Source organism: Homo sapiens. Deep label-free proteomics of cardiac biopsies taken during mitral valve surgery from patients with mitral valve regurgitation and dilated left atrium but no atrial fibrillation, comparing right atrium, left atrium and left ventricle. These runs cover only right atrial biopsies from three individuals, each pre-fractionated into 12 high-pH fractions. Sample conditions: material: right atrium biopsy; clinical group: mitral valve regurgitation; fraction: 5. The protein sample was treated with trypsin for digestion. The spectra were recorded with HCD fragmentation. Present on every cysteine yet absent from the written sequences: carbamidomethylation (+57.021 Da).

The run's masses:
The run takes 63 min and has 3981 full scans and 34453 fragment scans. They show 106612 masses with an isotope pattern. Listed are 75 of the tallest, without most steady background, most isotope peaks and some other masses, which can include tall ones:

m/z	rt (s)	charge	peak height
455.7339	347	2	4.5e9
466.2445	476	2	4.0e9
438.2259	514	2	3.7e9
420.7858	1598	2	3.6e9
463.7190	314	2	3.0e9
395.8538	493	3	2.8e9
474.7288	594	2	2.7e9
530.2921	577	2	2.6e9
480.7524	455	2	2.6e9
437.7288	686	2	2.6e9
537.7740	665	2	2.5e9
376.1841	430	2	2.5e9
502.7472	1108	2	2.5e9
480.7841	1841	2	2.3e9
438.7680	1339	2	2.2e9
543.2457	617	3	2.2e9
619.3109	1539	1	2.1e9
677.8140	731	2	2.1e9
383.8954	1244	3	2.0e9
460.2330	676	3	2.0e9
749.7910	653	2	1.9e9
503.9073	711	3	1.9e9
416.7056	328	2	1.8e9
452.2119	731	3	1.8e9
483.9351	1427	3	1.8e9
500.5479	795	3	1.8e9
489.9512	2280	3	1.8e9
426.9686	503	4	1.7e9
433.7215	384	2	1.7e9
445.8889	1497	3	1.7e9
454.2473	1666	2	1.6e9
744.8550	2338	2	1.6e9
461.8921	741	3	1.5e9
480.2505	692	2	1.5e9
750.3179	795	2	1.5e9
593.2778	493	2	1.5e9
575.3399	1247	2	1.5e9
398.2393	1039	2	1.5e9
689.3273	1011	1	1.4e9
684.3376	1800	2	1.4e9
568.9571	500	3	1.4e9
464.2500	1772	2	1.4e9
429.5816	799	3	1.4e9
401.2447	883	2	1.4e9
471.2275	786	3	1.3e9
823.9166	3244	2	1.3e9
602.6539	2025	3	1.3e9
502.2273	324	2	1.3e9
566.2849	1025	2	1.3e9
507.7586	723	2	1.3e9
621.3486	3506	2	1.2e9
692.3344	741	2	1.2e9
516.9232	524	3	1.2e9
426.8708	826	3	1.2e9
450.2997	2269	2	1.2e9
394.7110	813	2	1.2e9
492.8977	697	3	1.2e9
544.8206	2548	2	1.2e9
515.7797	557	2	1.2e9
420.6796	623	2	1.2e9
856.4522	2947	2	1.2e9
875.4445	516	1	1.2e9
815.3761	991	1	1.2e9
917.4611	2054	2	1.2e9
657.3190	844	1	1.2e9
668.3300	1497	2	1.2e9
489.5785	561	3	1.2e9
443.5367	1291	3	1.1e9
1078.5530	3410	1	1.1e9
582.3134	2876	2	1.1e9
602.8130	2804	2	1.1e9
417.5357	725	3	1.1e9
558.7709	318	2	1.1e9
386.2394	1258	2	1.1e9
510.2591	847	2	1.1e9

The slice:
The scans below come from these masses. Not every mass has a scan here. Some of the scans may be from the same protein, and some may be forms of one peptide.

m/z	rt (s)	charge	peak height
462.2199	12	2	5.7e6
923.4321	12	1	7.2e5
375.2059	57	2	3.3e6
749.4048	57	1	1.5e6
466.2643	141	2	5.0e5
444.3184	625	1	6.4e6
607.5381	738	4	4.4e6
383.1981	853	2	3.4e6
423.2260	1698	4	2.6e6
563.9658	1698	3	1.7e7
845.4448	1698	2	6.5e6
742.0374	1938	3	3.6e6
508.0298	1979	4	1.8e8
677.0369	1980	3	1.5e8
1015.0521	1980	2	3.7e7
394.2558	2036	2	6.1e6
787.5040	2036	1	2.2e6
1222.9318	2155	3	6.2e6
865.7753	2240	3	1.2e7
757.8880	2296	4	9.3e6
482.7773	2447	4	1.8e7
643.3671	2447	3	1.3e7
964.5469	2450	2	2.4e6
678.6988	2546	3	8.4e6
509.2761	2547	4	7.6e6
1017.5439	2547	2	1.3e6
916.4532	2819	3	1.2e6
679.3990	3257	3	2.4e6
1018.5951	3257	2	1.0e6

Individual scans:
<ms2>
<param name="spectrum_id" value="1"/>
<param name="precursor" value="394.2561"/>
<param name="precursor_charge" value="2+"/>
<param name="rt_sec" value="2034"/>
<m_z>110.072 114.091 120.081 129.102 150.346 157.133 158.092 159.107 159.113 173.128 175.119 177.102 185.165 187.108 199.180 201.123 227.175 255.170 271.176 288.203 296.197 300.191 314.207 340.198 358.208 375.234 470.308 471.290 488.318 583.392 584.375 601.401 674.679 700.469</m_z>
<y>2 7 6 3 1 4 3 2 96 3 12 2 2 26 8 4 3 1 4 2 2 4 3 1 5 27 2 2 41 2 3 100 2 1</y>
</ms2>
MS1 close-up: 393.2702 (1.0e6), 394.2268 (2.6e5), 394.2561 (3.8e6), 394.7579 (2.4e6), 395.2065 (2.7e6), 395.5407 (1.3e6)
What each peak is: 175.119 -> y1+ +R, 288.203 -> y2+ +L, 375.234 -> y3+ +S, 488.318 -> y4+ +L, 601.401 -> y5+ +L, 700.469 -> y6+ +V, 187.108 -> b2+ +SV, 300.191 -> b3+ +L, 158.092 -> y1-NH3+, 271.176 -> y2-NH3+, 358.208 -> y3-NH3+, 470.308 -> y4-H2O+, 471.290 -> y4-NH3+, 583.392 -> y5-H2O+, 584.375 -> y5-NH3+, 159.113 -> a2+, 173.128 -> internal-LS-CO, 199.180 -> internal-LL-CO, 201.123 -> internal-LS, 227.175 -> internal-LL, 296.197 -> internal-LLS-H2O, 314.207 -> internal-LLS
Peptide call: SVLLSLR
Estimated probability: 95%
From: Wolframin (WFS1, O76024) (or a close relative)

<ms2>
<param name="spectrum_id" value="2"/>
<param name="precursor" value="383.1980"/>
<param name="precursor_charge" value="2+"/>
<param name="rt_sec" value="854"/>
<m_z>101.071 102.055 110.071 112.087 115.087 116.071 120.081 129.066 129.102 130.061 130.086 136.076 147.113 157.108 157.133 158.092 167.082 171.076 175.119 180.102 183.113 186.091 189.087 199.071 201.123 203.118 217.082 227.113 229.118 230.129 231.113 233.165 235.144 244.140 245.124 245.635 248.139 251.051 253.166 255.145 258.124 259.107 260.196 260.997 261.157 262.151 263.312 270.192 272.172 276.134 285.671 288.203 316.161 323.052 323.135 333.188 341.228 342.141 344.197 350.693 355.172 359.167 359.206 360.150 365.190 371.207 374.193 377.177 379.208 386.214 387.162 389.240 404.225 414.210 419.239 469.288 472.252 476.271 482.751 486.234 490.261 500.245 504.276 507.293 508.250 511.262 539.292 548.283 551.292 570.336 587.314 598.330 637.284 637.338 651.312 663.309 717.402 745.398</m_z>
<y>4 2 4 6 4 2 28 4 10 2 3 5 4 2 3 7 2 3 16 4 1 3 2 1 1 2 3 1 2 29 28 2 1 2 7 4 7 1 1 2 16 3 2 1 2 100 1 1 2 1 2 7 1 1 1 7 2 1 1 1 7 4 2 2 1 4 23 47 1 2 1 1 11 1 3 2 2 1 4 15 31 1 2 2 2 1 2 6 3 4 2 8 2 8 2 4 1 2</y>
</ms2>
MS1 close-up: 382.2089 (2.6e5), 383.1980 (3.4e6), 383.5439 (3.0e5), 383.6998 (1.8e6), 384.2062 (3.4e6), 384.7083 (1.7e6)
What each peak is: 175.119 -> y1+ +R, 262.151 -> y2+ +S, 333.188 -> y3+ +A, 404.225 -> y4+ +A, 157.108 -> y1-H2O+, 158.092 -> y1-NH3+, 244.140 -> y2-H2O+, 245.124 -> y2-NH3+, 316.161 -> y3-NH3+, 386.214 -> y4-H2O+, 486.234 -> b5-H2O+, 374.193 -> parent-H2O++, 112.087 -> imm. R-NH3, 136.076 -> imm. Y
Peptide call: TPYAASR
Estimated probability: 60%
From: Macrophage-stimulating protein receptor (MST1R, Q04912), if the peptide is right

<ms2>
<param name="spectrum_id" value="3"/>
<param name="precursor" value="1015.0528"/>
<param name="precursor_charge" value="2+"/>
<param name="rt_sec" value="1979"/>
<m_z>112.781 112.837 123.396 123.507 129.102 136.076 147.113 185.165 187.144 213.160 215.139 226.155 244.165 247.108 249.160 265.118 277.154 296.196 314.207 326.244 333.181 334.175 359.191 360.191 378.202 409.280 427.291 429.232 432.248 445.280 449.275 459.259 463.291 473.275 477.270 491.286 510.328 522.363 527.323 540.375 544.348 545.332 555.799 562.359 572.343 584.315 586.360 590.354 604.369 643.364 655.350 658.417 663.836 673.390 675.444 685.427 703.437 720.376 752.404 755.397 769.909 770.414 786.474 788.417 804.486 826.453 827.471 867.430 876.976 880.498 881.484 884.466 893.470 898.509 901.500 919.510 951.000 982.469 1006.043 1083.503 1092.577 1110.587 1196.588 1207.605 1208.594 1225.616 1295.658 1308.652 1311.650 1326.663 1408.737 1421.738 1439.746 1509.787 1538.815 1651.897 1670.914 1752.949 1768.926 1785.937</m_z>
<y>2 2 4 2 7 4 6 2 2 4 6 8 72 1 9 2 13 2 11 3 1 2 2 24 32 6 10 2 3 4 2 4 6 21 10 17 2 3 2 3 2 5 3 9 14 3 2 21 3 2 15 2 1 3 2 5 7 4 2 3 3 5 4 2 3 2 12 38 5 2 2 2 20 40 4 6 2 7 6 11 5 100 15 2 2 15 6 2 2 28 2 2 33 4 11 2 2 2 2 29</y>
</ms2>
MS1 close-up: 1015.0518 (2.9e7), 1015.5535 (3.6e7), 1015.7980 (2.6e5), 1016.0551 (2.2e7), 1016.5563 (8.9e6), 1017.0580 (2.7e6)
What each peak is: 147.113 -> y1+ +K, 244.165 -> y2+ +P, 359.191 -> y3+ +D, 827.471 -> y7+, 898.509 -> y8+ +A, 1110.587 -> y10+ +PD, 555.799 -> y10++, 1225.616 -> y11+ +D, 1326.663 -> y12+ +T, 663.836 -> y12++, 1439.746 -> y13+ +L, 720.376 -> y13++, 1538.815 -> y14+ +V, 769.909 -> y14++, 1651.897 -> y15+ +L, 826.453 -> y15++, 1752.949 -> y16+ +T, 876.976 -> y16++, 277.154 -> b2+ +LY, 378.202 -> b3+ +T, 491.286 -> b4+ +L, 590.354 -> b5+ +V, 703.437 -> b6+ +L, 804.486 -> b7+ +T, 919.510 -> b8+ +D, 1670.914 -> b15+, 1785.937 -> b16+ +D, 893.470 -> b16++, 129.102 -> y1-H2O+, 226.155 -> y2-H2O+, 880.498 -> y8-H2O+, 881.484 -> y8-NH3+, 1092.577 -> y10-H2O+, 1207.605 -> y11-H2O+, 1208.594 -> y11-NH3+, 1308.652 -> y12-H2O+, 1421.738 -> y13-H2O+, 360.191 -> b3-H2O+, 473.275 -> b4-H2O+, 572.343 -> b5-H2O+, 685.427 -> b6-H2O+, 786.474 -> b7-H2O+, 901.500 -> b8-H2O+, 884.466 -> b16-H2O++, 249.160 -> a2+, 463.291 -> a4+, 562.359 -> a5+, 675.444 -> a6+, 1006.043 -> parent-H2O++, 185.165 -> internal-LV-CO, 187.144 -> internal-TL-CO, 213.160 -> internal-LV, 215.139 -> internal-TL, 247.108 -> internal-YT-H2O, 265.118 -> internal-YT, 296.196 -> internal-TLV-H2O, 314.207 -> internal-TLV, 326.244 -> internal-LVL, 427.291 -> internal-TLVL, 429.232 -> internal-VLTD, 477.270 -> internal-YTLV, 584.315 -> internal-PSRKD, 136.076 -> imm. Y, 770.414 -> y14++ isotope
Peptide call: LYTLVLTDPDAPSRKDPK
Estimated probability: 99%
From: Phosphatidylethanolamine-binding protein 1 (PEBP1, P30086)

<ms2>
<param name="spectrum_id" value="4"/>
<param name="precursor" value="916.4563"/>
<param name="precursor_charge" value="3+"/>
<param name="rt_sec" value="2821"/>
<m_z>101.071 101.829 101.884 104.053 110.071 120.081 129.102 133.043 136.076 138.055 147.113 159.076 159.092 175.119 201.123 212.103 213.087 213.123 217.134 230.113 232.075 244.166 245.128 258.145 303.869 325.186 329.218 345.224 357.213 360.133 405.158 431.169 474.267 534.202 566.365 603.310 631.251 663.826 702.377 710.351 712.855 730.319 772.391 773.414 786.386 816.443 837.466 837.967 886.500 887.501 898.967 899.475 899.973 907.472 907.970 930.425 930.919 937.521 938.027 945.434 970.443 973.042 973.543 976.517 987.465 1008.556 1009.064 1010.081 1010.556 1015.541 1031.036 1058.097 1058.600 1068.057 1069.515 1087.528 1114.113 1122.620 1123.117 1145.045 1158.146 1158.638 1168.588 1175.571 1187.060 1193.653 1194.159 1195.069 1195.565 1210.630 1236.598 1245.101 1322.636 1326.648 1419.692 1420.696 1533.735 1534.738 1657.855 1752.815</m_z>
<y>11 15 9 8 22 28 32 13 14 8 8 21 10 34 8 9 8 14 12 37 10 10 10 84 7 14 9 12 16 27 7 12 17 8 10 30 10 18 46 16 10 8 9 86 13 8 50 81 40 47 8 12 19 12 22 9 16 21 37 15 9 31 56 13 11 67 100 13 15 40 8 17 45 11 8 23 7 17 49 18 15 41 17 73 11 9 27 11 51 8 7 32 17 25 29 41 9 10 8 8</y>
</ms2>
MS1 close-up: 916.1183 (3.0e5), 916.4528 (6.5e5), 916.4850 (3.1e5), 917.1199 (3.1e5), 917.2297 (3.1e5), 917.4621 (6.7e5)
What each peak is: 175.119 -> y1+ +R, 345.224 -> y3+ +AV, 474.267 -> y4+ +E, 603.310 -> y5+ +E, 702.377 -> y6+ +V, 773.414 -> y7+ +A, 886.500 -> y8+ +I, 1015.541 -> y9+ +E, 1175.571 -> y10+ +C, 1322.636 -> y11+ +F, 1419.692 -> y12+ +P, 710.351 -> y12++, 1534.738 -> y13+ +N(+0.98), 1752.815 -> y15+ +SM, 945.434 -> y16++ +H, 1087.528 -> y19++ +GVK, 1145.045 -> y20++ +D, 1195.565 -> y21++ +T, 1245.101 -> y22++ +V, 159.076 -> b2+ +TG, 258.145 -> b3+ +V, 357.213 -> b4+ +V, 712.855 -> b14++, 786.386 -> b15++ +F, 930.919 -> b17++ +CE, 987.465 -> b18++ +I, 1187.060 -> y21-NH3++, 1236.598 -> y22-NH3++, 976.517 -> b10-H2O+, 329.218 -> a4+, 405.158 -> internal-PFC, 534.202 -> internal-PFCE, 104.053 -> imm. M, 110.071 -> imm. H, 120.081 -> imm. F, 133.043 -> imm. C(cam), 887.501 -> y8+ isotope, 1420.696 -> y12+ isotope
Peptide call: TGVVTDGVKHSMN(+0.98)PFCEIAVEEAVR via the M+1 peak
Estimated probability: 75%
Lower-ranked matches: TGVVTDGVKHSMNPFCEIAVEEAVR via the M+2 peak [10%]
From: Electron transfer flavoprotein subunit beta (ETFB, P38117)

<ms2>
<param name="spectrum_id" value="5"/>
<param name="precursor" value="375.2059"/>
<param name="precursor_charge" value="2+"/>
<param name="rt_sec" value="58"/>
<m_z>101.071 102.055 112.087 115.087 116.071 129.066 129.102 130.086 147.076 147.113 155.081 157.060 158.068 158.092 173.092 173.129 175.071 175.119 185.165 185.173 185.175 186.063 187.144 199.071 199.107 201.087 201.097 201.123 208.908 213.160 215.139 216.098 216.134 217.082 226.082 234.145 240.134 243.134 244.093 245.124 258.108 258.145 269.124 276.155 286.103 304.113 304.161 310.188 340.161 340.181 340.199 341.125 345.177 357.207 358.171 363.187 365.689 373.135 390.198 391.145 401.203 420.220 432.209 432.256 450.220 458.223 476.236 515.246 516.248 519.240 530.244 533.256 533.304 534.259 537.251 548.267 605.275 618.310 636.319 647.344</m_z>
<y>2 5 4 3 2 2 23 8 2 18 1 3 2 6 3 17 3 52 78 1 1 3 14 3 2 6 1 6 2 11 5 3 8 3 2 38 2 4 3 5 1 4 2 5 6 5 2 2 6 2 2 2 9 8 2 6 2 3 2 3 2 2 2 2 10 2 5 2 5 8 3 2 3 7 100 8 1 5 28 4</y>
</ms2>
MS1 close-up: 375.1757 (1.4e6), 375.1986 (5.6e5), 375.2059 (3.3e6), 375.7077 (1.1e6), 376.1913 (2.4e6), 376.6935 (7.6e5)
What each peak is: 147.113 -> y1+ +K, 234.145 -> y2+ +S, 363.187 -> y3+ +E, 450.220 -> y4+ +S, 537.251 -> y5+ +S, 636.319 -> y6+ +V, 213.160 -> b2+ +LV, 129.102 -> y1-H2O+, 130.086 -> y1-NH3+, 216.134 -> y2-H2O+, 345.177 -> y3-H2O+, 432.209 -> y4-H2O+, 519.240 -> y5-H2O+, 618.310 -> y6-H2O+, 185.165 -> a2+, 147.076 -> internal-SS-CO, 157.060 -> internal-SS-H2O, 175.071 -> internal-SS, 199.071 -> internal-SE-H2O, 217.082 -> internal-SE, 286.103 -> internal-SSE-H2O, 304.113 -> internal-SSE, 391.145 -> internal-SSES, 102.055 -> imm. E
Peptide call: LVSSESK
Estimated probability: 99%
From: Wolframin (WFS1, O76024)

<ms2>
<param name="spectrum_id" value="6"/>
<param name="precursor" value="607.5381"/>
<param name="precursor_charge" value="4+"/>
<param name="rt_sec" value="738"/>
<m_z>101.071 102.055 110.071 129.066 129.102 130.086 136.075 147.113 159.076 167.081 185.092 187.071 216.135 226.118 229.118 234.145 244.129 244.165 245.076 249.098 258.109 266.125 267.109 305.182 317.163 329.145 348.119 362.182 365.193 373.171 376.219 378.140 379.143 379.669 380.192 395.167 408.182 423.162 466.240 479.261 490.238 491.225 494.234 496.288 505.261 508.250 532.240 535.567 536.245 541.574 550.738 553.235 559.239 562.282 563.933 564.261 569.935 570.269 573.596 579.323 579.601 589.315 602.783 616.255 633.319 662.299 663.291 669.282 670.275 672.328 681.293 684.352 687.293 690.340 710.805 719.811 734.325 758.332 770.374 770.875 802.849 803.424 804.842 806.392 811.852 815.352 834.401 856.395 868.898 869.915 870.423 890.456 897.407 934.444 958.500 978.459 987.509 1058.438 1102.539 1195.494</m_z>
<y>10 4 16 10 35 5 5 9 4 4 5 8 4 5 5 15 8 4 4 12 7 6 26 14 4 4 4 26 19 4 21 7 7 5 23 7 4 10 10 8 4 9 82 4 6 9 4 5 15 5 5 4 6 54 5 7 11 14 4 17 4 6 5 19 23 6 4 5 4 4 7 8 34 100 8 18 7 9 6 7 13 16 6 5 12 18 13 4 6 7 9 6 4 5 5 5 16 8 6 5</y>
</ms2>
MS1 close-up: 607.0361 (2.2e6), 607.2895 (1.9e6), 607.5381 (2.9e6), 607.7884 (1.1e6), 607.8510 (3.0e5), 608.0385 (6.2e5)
What each peak is: none made
Peptide call: not identified

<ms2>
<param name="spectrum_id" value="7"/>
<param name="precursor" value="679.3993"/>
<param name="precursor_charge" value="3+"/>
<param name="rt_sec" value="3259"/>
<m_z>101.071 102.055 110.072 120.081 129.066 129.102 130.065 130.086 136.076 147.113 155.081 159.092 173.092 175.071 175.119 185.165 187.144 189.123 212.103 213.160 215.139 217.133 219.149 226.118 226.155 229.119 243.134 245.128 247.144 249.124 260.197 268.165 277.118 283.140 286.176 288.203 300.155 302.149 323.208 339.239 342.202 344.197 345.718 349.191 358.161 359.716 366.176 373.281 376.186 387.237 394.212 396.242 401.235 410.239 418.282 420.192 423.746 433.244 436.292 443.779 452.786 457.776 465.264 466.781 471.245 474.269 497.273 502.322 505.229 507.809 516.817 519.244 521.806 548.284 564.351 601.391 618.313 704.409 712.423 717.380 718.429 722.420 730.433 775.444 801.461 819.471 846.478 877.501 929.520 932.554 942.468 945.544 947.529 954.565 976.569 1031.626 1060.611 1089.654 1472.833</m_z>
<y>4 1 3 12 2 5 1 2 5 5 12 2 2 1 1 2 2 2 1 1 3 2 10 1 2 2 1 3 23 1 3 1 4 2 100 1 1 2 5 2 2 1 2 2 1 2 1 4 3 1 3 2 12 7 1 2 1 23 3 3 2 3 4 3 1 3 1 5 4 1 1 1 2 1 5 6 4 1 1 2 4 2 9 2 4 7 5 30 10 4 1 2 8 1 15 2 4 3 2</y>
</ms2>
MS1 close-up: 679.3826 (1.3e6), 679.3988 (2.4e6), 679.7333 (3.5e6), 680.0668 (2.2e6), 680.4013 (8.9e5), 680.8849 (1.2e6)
What each peak is: 147.113 -> y1+ +K, 260.197 -> y2+ +L, 373.281 -> y3+ +L, 187.144 -> y3++, 502.322 -> y4+ +E, 601.391 -> y5+ +V, 730.433 -> y6+ +E, 877.501 -> y7+ +F, 976.569 -> y8+ +V, 1089.654 -> y9+ +L, 1472.833 -> y14+, 954.565 -> y18++, 129.066 -> b2+ +GA, 226.118 -> b3+ +P, 564.351 -> b6+ +PKI, 718.429 -> b8+ +PG, 359.716 -> b8++, 775.444 -> b9+ +G, 846.478 -> b10+ +A, 423.746 -> b10++, 947.529 -> b11+ +T, 474.269 -> b11++, 1060.611 -> b12+ +L, 945.544 -> b19++, 129.102 -> y1-H2O+, 130.086 -> y1-NH3+, 712.423 -> y6-H2O+, 217.133 -> b5-H2O++, 929.520 -> b11-H2O+, 465.264 -> b11-H2O++, 521.806 -> b12-H2O++, 101.071 -> a2+, 212.103 -> internal-PGG, 268.165 -> internal-IPG, 283.140 -> internal-PGGA, 286.176 -> internal-ATL, 323.208 -> internal-PPK, 339.239 -> internal-PKI, 342.202 -> internal-VEL, 358.161 -> internal-EVE, 376.186 -> internal-VFE, 436.292 -> internal-PPKI, 471.245 -> internal-EVEL, 497.273 -> internal-PGGATL, 505.229 -> internal-FEVE, 102.055 -> imm. E, 120.081 -> imm. F
Peptide call: GAPPKIPGGATLVFEVELLK
Estimated probability: 99%
From: Peptidyl-prolyl cis-trans isomerase FKBP2 (FKBP2, P26885)

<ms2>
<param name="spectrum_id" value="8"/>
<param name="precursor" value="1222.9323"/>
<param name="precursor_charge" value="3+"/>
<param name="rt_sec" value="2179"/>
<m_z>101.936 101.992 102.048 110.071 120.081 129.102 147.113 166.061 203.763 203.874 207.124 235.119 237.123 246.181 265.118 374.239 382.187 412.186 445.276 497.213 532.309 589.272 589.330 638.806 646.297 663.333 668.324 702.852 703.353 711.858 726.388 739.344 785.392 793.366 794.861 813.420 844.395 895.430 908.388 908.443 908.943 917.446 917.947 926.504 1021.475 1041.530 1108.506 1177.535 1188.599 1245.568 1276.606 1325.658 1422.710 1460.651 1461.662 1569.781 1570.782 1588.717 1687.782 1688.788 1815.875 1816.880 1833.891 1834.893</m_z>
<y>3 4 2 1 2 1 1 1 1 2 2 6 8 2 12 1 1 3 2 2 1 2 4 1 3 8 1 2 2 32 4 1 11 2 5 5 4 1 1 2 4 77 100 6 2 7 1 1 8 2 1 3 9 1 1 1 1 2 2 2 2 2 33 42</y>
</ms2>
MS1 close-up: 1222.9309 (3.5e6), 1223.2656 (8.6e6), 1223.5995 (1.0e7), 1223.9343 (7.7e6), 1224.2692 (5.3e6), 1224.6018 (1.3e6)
What each peak is: none made
Peptide call: not identified

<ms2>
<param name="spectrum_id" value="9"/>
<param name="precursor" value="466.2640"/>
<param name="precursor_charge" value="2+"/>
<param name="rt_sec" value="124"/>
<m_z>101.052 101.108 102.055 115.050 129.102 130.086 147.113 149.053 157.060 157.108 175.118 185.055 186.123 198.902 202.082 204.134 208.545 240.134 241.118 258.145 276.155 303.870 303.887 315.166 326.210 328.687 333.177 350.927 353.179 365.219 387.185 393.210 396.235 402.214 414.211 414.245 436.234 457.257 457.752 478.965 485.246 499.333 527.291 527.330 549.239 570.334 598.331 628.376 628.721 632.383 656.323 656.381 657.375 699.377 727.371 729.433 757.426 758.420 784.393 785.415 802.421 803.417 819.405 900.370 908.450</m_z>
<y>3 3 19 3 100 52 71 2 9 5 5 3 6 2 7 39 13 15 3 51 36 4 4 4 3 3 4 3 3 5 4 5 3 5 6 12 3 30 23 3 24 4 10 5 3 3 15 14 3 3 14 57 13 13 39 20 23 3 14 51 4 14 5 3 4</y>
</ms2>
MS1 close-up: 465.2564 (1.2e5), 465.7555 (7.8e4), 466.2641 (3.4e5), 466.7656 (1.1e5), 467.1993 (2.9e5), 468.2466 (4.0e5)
What each peak is: 147.113 -> y1+ +K, 276.155 -> y2+ +E, 414.245 -> b3+ +RKE, 527.330 -> b4+ +L, 328.687 -> b5++ +E, 785.415 -> b6+ +E, 393.210 -> b6++, 129.102 -> y1-H2O+, 130.086 -> y1-NH3+, 258.145 -> y2-H2O+, 387.185 -> y3-H2O+, 396.235 -> b3-H2O+, 499.333 -> a4+, 457.257 -> parent-H2O++, 457.752 -> parent-NH3++, 101.108 -> imm. K, 102.055 -> imm. E
Peptide call: RKELEEK
Estimated probability: 45%

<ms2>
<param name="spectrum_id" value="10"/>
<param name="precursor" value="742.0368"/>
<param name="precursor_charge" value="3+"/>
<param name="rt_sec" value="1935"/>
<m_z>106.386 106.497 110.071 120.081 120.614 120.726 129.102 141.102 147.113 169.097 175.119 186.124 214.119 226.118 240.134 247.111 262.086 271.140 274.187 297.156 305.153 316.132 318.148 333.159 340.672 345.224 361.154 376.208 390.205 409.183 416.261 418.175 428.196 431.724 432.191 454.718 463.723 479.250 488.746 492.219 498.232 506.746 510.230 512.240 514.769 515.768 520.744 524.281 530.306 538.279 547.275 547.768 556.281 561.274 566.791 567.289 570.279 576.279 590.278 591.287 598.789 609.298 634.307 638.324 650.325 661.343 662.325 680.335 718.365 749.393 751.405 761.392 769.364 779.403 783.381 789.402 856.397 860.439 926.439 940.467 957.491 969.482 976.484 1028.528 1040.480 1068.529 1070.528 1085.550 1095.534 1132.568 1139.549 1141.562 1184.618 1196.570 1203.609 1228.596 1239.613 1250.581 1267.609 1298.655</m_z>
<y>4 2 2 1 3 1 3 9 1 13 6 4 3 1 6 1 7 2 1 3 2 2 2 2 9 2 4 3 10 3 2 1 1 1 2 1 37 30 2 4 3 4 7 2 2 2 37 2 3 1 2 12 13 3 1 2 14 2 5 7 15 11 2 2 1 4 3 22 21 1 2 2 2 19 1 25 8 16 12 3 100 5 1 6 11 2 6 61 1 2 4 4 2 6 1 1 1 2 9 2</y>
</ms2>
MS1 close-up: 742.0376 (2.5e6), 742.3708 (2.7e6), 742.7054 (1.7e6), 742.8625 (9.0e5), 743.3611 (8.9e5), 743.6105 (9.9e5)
What each peak is: 175.119 -> y1+ +R, 274.187 -> y2+ +V, 345.224 -> y3+ +A, 416.261 -> y4+ +A, 530.306 -> y5+ +N, 661.343 -> y6+ +M, 718.365 -> y7+ +G, 789.402 -> y8+ +A, 860.439 -> y9+ +A, 957.491 -> y10+ +P, 479.250 -> y10++, 1028.528 -> y11+ +A, 514.769 -> y11++, 1085.550 -> y12+ +G, 1184.618 -> y13+ +V, 1298.655 -> y14+ +N, 926.439 -> b8+, 1040.480 -> b9+ +N, 1139.549 -> b10+ +V, 1196.570 -> b11+ +G, 1267.609 -> b12+ +A, 940.467 -> y10-NH3+, 1068.529 -> y12-NH3+, 418.175 -> b4-H3PO4+, 1250.581 -> b12-NH3+, 1239.613 -> a12+, 141.102 -> internal-AP-CO, 169.097 -> internal-AP, 186.124 -> internal-NV-CO, 214.119 -> internal-NV, 226.118 -> internal-GAP, 240.134 -> internal-APA, 271.140 -> internal-NVG, 297.156 -> internal-GAPA, 428.196 -> internal-PAAGM, 120.081 -> imm. F
Peptide call: S(+79.97)NFSLAILNVGAPAAGMNAAVR
Estimated probability: 80%
Lower-ranked matches: SNFS(+79.97)LAILNVGAPAAGMNAAVR [15%]
From: ATP-dependent 6-phosphofructokinase, liver type (PFKL, P17858)

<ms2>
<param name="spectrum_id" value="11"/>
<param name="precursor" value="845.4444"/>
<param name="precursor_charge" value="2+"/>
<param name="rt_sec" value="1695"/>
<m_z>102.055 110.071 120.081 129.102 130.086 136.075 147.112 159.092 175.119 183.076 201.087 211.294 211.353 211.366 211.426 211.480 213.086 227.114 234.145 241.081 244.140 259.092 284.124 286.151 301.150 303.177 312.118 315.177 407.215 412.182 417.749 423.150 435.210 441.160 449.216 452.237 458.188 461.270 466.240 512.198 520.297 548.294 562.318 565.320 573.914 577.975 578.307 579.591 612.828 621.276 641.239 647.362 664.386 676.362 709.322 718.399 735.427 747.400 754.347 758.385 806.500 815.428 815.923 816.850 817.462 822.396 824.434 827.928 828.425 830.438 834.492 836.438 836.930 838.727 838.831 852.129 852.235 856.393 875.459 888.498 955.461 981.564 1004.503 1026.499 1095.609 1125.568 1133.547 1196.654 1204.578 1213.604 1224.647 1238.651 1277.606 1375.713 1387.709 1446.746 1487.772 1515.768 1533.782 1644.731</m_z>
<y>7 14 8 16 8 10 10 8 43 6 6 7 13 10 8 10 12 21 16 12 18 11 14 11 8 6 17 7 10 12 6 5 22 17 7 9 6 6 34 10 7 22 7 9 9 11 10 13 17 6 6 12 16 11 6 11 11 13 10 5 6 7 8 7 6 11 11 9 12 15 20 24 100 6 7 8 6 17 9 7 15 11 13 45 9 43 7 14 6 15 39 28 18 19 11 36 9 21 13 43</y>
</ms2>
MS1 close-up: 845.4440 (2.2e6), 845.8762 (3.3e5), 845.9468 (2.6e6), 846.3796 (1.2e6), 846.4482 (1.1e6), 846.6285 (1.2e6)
What each peak is: 175.119 -> y1+ +R, 303.177 -> y2+ +Q, 466.240 -> y3+ +Y, 709.322 -> y5+ +NE, 856.393 -> y6+ +F, 955.461 -> y7+ +V, 1026.499 -> y8+ +A, 1125.568 -> y9+ +V, 1238.651 -> y10+ +L, 1375.713 -> y11+ +H, 1446.746 -> y12+ +A, 244.140 -> b2+ +SR, 315.177 -> b3+ +A, 452.237 -> b4+ +H, 565.320 -> b5+ +L, 664.386 -> b6+ +V, 735.427 -> b7+ +A, 834.492 -> b8+ +V, 417.749 -> b8++, 981.564 -> b9+ +F, 1095.609 -> b10+ +N, 1224.647 -> b11+ +E, 612.828 -> b11++, 1387.709 -> b12+ +Y, 1515.768 -> b13+ +Q, 758.385 -> b13++, 286.151 -> y2-NH3+, 449.216 -> y3-NH3+, 227.114 -> b2-NH3+, 435.210 -> b4-NH3+, 548.294 -> b5-NH3+, 647.362 -> b6-NH3+, 718.399 -> b7-NH3+, 817.462 -> b8-NH3+, 806.500 -> a8+, 1196.654 -> a11+, 1487.772 -> a13+, 836.438 -> parent-H2O++, 836.930 -> parent-NH3++, 102.055 -> imm. E, 110.071 -> imm. H, 120.081 -> imm. F, 136.075 -> imm. Y
Peptide call: SRAHLVAVFNEYQR
Estimated probability: 99%
From: Annexin A11 (ANXA11, P50995)

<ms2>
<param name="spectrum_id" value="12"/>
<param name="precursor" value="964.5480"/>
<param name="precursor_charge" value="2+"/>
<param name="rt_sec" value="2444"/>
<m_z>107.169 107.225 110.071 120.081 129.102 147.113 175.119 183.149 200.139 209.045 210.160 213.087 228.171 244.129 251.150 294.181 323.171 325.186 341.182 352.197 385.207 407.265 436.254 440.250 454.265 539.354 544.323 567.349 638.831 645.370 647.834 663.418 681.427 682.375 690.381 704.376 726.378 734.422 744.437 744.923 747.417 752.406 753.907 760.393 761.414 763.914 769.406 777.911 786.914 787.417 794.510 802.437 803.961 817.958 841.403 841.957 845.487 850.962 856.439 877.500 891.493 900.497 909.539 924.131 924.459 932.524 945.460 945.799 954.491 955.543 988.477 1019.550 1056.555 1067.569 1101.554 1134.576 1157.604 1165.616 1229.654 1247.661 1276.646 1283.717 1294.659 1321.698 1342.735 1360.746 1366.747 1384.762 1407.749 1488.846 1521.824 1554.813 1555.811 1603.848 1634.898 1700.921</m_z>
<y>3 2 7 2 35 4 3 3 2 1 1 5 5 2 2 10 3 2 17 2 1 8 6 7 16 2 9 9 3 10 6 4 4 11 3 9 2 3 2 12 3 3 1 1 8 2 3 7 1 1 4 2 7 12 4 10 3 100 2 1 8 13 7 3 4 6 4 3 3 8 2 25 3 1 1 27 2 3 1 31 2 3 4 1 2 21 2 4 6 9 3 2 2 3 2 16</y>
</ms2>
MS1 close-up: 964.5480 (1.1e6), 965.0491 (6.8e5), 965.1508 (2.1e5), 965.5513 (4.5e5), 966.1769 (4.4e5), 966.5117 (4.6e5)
What each peak is: 147.113 -> y1+ +K, 294.181 -> y2+ +F, 407.265 -> y3+ +L, 544.323 -> y4+ +H, 645.370 -> y5+ +T, 744.437 -> y6+ +V, 845.487 -> y7+ +T, 932.524 -> y8+ +S, 1019.550 -> y9+ +S, 1134.576 -> y10+ +D, 1247.661 -> y11+ +L, 1360.746 -> y12+ +L, 1488.846 -> y13+ +K, 744.923 -> y13++, 802.437 -> y14++ +D, 1700.921 -> y15+ +P, 850.962 -> y15++, 900.497 -> y16++ +V, 228.171 -> b2+ +KV, 440.250 -> b4+ +PD, 681.427 -> b6+ +KL, 794.510 -> b7+ +L, 909.539 -> b8+ +D, 1283.717 -> b12+, 1384.762 -> b13+ +T, 1521.824 -> b14+ +H, 761.414 -> b14++, 1634.898 -> b15+ +L, 817.958 -> b15++, 891.493 -> b16++ +F, 129.102 -> y1-H2O+, 1229.654 -> y11-H2O+, 1342.735 -> y12-H2O+, 841.957 -> y15-H2O++, 210.160 -> b2-H2O+, 663.418 -> b6-H2O+, 1366.747 -> b13-H2O+, 752.406 -> b14-H2O++, 955.543 -> parent-H2O++, 213.087 -> internal-PD, 244.129 -> internal-DK, 251.150 -> internal-HL, 341.182 -> internal-PDK, 352.197 -> internal-THL, 454.265 -> internal-PDKL, 567.349 -> internal-PDKLL, 682.375 -> internal-PDKLLD, 110.071 -> imm. H, 120.081 -> imm. F
Peptide call: KVPDKLLDSSTVTHLFK
Estimated probability: 99%
From: Proteasome subunit alpha type-6 (PSMA6, P60900)

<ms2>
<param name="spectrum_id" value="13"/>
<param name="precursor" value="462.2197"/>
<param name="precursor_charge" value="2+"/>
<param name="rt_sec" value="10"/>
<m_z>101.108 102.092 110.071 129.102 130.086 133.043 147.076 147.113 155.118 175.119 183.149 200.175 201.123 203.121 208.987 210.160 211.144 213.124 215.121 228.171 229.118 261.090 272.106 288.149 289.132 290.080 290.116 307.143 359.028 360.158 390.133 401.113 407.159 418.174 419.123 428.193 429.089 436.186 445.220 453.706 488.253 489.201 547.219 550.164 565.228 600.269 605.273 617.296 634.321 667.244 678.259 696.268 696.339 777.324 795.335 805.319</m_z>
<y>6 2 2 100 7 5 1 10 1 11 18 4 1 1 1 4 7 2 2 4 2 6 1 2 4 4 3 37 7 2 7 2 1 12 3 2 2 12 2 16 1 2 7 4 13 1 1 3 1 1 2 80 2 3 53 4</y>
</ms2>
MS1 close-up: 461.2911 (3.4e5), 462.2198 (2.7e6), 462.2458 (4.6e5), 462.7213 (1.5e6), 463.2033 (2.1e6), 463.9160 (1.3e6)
What each peak is: 147.113 -> y1+ +K, 307.143 -> y2+ +C, 436.186 -> y3+ +E, 565.228 -> y4+ +E, 696.268 -> y5+ +M, 795.335 -> y6+ +V, 228.171 -> b2+ +KV, 488.253 -> b4+ +ME, 617.296 -> b5+ +E, 777.324 -> b6+ +C, 129.102 -> y1-H2O+, 130.086 -> y1-NH3+, 289.132 -> y2-H2O+, 290.116 -> y2-NH3+, 418.174 -> y3-H2O+, 547.219 -> y4-H2O+, 678.259 -> y5-H2O+, 210.160 -> b2-H2O+, 211.144 -> b2-NH3+, 600.269 -> b5-NH3+, 101.108 -> a1+, 200.175 -> a2+, 453.706 -> parent-NH3++, 261.090 -> internal-ME, 290.080 -> internal-EC, 360.158 -> internal-VME, 390.133 -> internal-MEE, 401.113 -> internal-EEC-H2O, 419.123 -> internal-EEC, 489.201 -> internal-VMEE, 550.164 -> internal-MEEC, 133.043 -> imm. C(cam)
Peptide call: KVMEECK
Estimated probability: 99%
From: Vesicle-associated membrane protein-associated protein B/C (VAPB, O95292)

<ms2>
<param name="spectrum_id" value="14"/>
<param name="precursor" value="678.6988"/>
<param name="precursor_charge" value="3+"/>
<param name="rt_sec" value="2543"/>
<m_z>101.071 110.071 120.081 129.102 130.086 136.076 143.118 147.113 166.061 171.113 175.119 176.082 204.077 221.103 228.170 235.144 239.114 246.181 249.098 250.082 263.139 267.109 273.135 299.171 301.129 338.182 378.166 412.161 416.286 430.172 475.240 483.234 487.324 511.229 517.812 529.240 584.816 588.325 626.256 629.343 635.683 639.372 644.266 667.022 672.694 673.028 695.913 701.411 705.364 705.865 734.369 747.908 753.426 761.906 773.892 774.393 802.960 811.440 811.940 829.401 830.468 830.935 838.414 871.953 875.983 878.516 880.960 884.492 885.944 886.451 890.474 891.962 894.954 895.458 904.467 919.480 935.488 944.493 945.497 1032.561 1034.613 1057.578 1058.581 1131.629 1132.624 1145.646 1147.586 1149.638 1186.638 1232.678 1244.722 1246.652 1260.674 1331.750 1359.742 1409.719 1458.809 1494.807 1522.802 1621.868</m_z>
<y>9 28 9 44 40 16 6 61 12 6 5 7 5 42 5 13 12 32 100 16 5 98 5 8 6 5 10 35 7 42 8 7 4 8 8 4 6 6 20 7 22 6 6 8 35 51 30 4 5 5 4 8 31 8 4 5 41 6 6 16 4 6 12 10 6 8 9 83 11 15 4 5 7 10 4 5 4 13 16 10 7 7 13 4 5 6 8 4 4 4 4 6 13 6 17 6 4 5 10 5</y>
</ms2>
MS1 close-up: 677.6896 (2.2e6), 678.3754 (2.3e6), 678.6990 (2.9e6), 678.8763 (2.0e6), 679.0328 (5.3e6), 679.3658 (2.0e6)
What each peak is: 147.113 -> y1+ +K, 246.181 -> y2+ +V, 416.286 -> y4+ +GL, 487.324 -> y5+ +A, 878.516 -> y8+ +PFF, 1034.613 -> y9+ +R, 517.812 -> y9++, 1149.638 -> y10+ +D, 639.372 -> y11++ +K, 695.913 -> y12++ +L, 753.426 -> y13++ +D, 802.960 -> y14++ +V, 884.492 -> y15++ +Y, 635.683 -> y16+++ +H, 267.109 -> b2+ +EH, 430.172 -> b3+ +Y, 529.240 -> b4+ +V, 644.266 -> b5+ +D, 838.414 -> b14++, 894.954 -> b15++ +L, 944.493 -> b16++ +V, 129.102 -> y1-H2O+, 130.086 -> y1-NH3+, 228.170 -> y2-H2O+, 1131.629 -> y10-H2O+, 875.983 -> y15-NH3++, 249.098 -> b2-H2O+, 412.161 -> b3-H2O+, 511.229 -> b4-H2O+, 626.256 -> b5-H2O+, 829.401 -> b14-H2O++, 885.944 -> b15-H2O++, 935.488 -> b16-H2O++, 239.114 -> a2+, 672.694 -> parent-H2O+++, 673.028 -> parent-NH3+++, 143.118 -> internal-GL-CO, 171.113 -> internal-GL, 235.144 -> internal-YV-CO, 263.139 -> internal-YV, 273.135 -> internal-HY-CO, 301.129 -> internal-HY, 378.166 -> internal-YVD, 110.071 -> imm. H, 120.081 -> imm. F, 136.076 -> imm. Y, 886.451 -> b15-H2O++ isotope, 895.458 -> b15++ isotope, 1132.624 -> y10-H2O+ isotope
Peptide call: EHYVDLKDRPFFAGLVK
Estimated probability: 99%
From: Isoform 3 of Nucleoside diphosphate kinase B (NME2, P22392-2) (or a close relative)

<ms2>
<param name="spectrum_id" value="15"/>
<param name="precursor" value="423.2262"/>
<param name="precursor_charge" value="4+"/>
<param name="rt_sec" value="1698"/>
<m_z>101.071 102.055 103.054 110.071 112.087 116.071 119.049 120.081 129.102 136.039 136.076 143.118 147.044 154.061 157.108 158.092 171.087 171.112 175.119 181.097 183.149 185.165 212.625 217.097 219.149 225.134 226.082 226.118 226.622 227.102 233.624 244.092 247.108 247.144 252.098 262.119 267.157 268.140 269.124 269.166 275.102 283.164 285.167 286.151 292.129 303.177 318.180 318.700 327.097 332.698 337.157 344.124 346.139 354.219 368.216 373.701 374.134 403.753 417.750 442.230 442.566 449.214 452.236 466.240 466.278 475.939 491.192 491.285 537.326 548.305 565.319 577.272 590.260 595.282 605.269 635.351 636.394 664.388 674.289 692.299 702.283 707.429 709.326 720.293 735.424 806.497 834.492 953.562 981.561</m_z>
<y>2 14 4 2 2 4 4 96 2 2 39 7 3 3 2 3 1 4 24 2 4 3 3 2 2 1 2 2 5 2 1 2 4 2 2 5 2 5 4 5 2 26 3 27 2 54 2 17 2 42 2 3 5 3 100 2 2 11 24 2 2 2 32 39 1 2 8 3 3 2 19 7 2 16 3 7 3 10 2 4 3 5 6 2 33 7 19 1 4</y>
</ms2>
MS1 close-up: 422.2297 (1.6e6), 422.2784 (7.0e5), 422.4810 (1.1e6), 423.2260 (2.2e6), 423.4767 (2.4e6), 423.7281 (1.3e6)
Same neutral mass as scan 11, at another charge and at about the same time. The peaks in common include scan 11's b7+, b8+, b8++, b9+, y1+, y2+, y3+ and y5+.
What each peak is: 175.119 -> y1+ +R, 303.177 -> y2+ +Q, 466.240 -> y3+ +Y, 233.624 -> y3++, 595.282 -> y4+ +E, 709.326 -> y5+ +N, 158.092 -> b3++ +SRA, 452.236 -> b4+ +H, 226.622 -> b4++, 565.319 -> b5+ +L, 283.164 -> b5++, 664.388 -> b6+ +V, 332.698 -> b6++, 735.424 -> b7+ +A, 368.216 -> b7++, 834.492 -> b8+ +V, 417.750 -> b8++, 981.561 -> b9+ +F, 491.285 -> b9++, 548.305 -> b10++ +N, 157.108 -> y1-H2O+, 285.167 -> y2-H2O+, 286.151 -> y2-NH3+, 449.214 -> y3-NH3+, 577.272 -> y4-H2O+, 692.299 -> y5-NH3+, 537.326 -> a5+, 636.394 -> a6+, 707.429 -> a7+, 806.497 -> a8+, 953.562 -> a9+, 143.118 -> internal-VA-CO, 171.112 -> internal-VA, 219.149 -> internal-VF-CO, 226.082 -> internal-NE-H2O, 244.092 -> internal-NE, 247.144 -> internal-VF, 262.119 -> internal-FN, 292.129 -> internal-YQ, 318.180 -> internal-AVF, 101.071 -> imm. Q, 102.055 -> imm. E, 110.071 -> imm. H, 112.087 -> imm. R-NH3, 120.081 -> imm. F, 136.076 -> imm. Y
Peptide call: SRAHLVAVFNEYQR
Estimated probability: 99%
From: Annexin A11 (ANXA11, P50995)

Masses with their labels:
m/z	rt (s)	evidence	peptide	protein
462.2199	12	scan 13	KVMEECK	VAPB
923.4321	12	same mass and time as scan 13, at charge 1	KVMEECK	VAPB
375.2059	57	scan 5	LVSSESK	WFS1
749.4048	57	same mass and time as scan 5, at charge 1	LVSSESK	WFS1
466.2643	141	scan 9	RKELEEK (only a guess)	-
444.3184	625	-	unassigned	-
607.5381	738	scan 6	unassigned	-
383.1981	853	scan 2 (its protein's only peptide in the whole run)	TPYAASR (uncertain)	MST1R, if the peptide is right (rests on one peptide)
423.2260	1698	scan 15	SRAHLVAVFNEYQR	ANXA11
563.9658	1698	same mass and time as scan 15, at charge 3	SRAHLVAVFNEYQR	ANXA11
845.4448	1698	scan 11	SRAHLVAVFNEYQR	ANXA11
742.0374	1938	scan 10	S(+79.97)NFSLAILNVGAPAAGMNAAVR (site uncertain)	PFKL
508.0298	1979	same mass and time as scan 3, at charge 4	LYTLVLTDPDAPSRKDPK	PEBP1
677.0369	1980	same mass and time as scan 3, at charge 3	LYTLVLTDPDAPSRKDPK	PEBP1
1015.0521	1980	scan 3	LYTLVLTDPDAPSRKDPK	PEBP1
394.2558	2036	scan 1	SVLLSLR	WFS1 (or a close relative)
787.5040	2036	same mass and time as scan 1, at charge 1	SVLLSLR	WFS1 (or a close relative)
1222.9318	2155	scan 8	unassigned	-
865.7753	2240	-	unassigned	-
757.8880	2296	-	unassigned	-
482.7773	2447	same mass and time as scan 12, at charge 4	KVPDKLLDSSTVTHLFK	PSMA6
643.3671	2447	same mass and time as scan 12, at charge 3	KVPDKLLDSSTVTHLFK	PSMA6
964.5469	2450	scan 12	KVPDKLLDSSTVTHLFK	PSMA6
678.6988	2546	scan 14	EHYVDLKDRPFFAGLVK	NME2 (or a close relative)
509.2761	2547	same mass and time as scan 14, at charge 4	EHYVDLKDRPFFAGLVK	NME2 (or a close relative)
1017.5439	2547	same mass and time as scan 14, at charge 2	EHYVDLKDRPFFAGLVK	NME2 (or a close relative)
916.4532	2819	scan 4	TGVVTDGVKHSMN(+0.98)PFCEIAVEEAVR via the M+1 peak (uncertain)	ETFB
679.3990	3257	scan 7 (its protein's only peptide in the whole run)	GAPPKIPGGATLVFEVELLK	FKBP2 (rests on one peptide)
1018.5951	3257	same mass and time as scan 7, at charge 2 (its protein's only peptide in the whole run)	GAPPKIPGGATLVFEVELLK	FKBP2 (rests on one peptide)

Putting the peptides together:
- Scans 1 and 5: 2 peptides of Wolframin (WFS1, O76024). These scans cover residues 233-239 and 812-818 of its 890 residues. 1 of the peptides could also come from a close relative.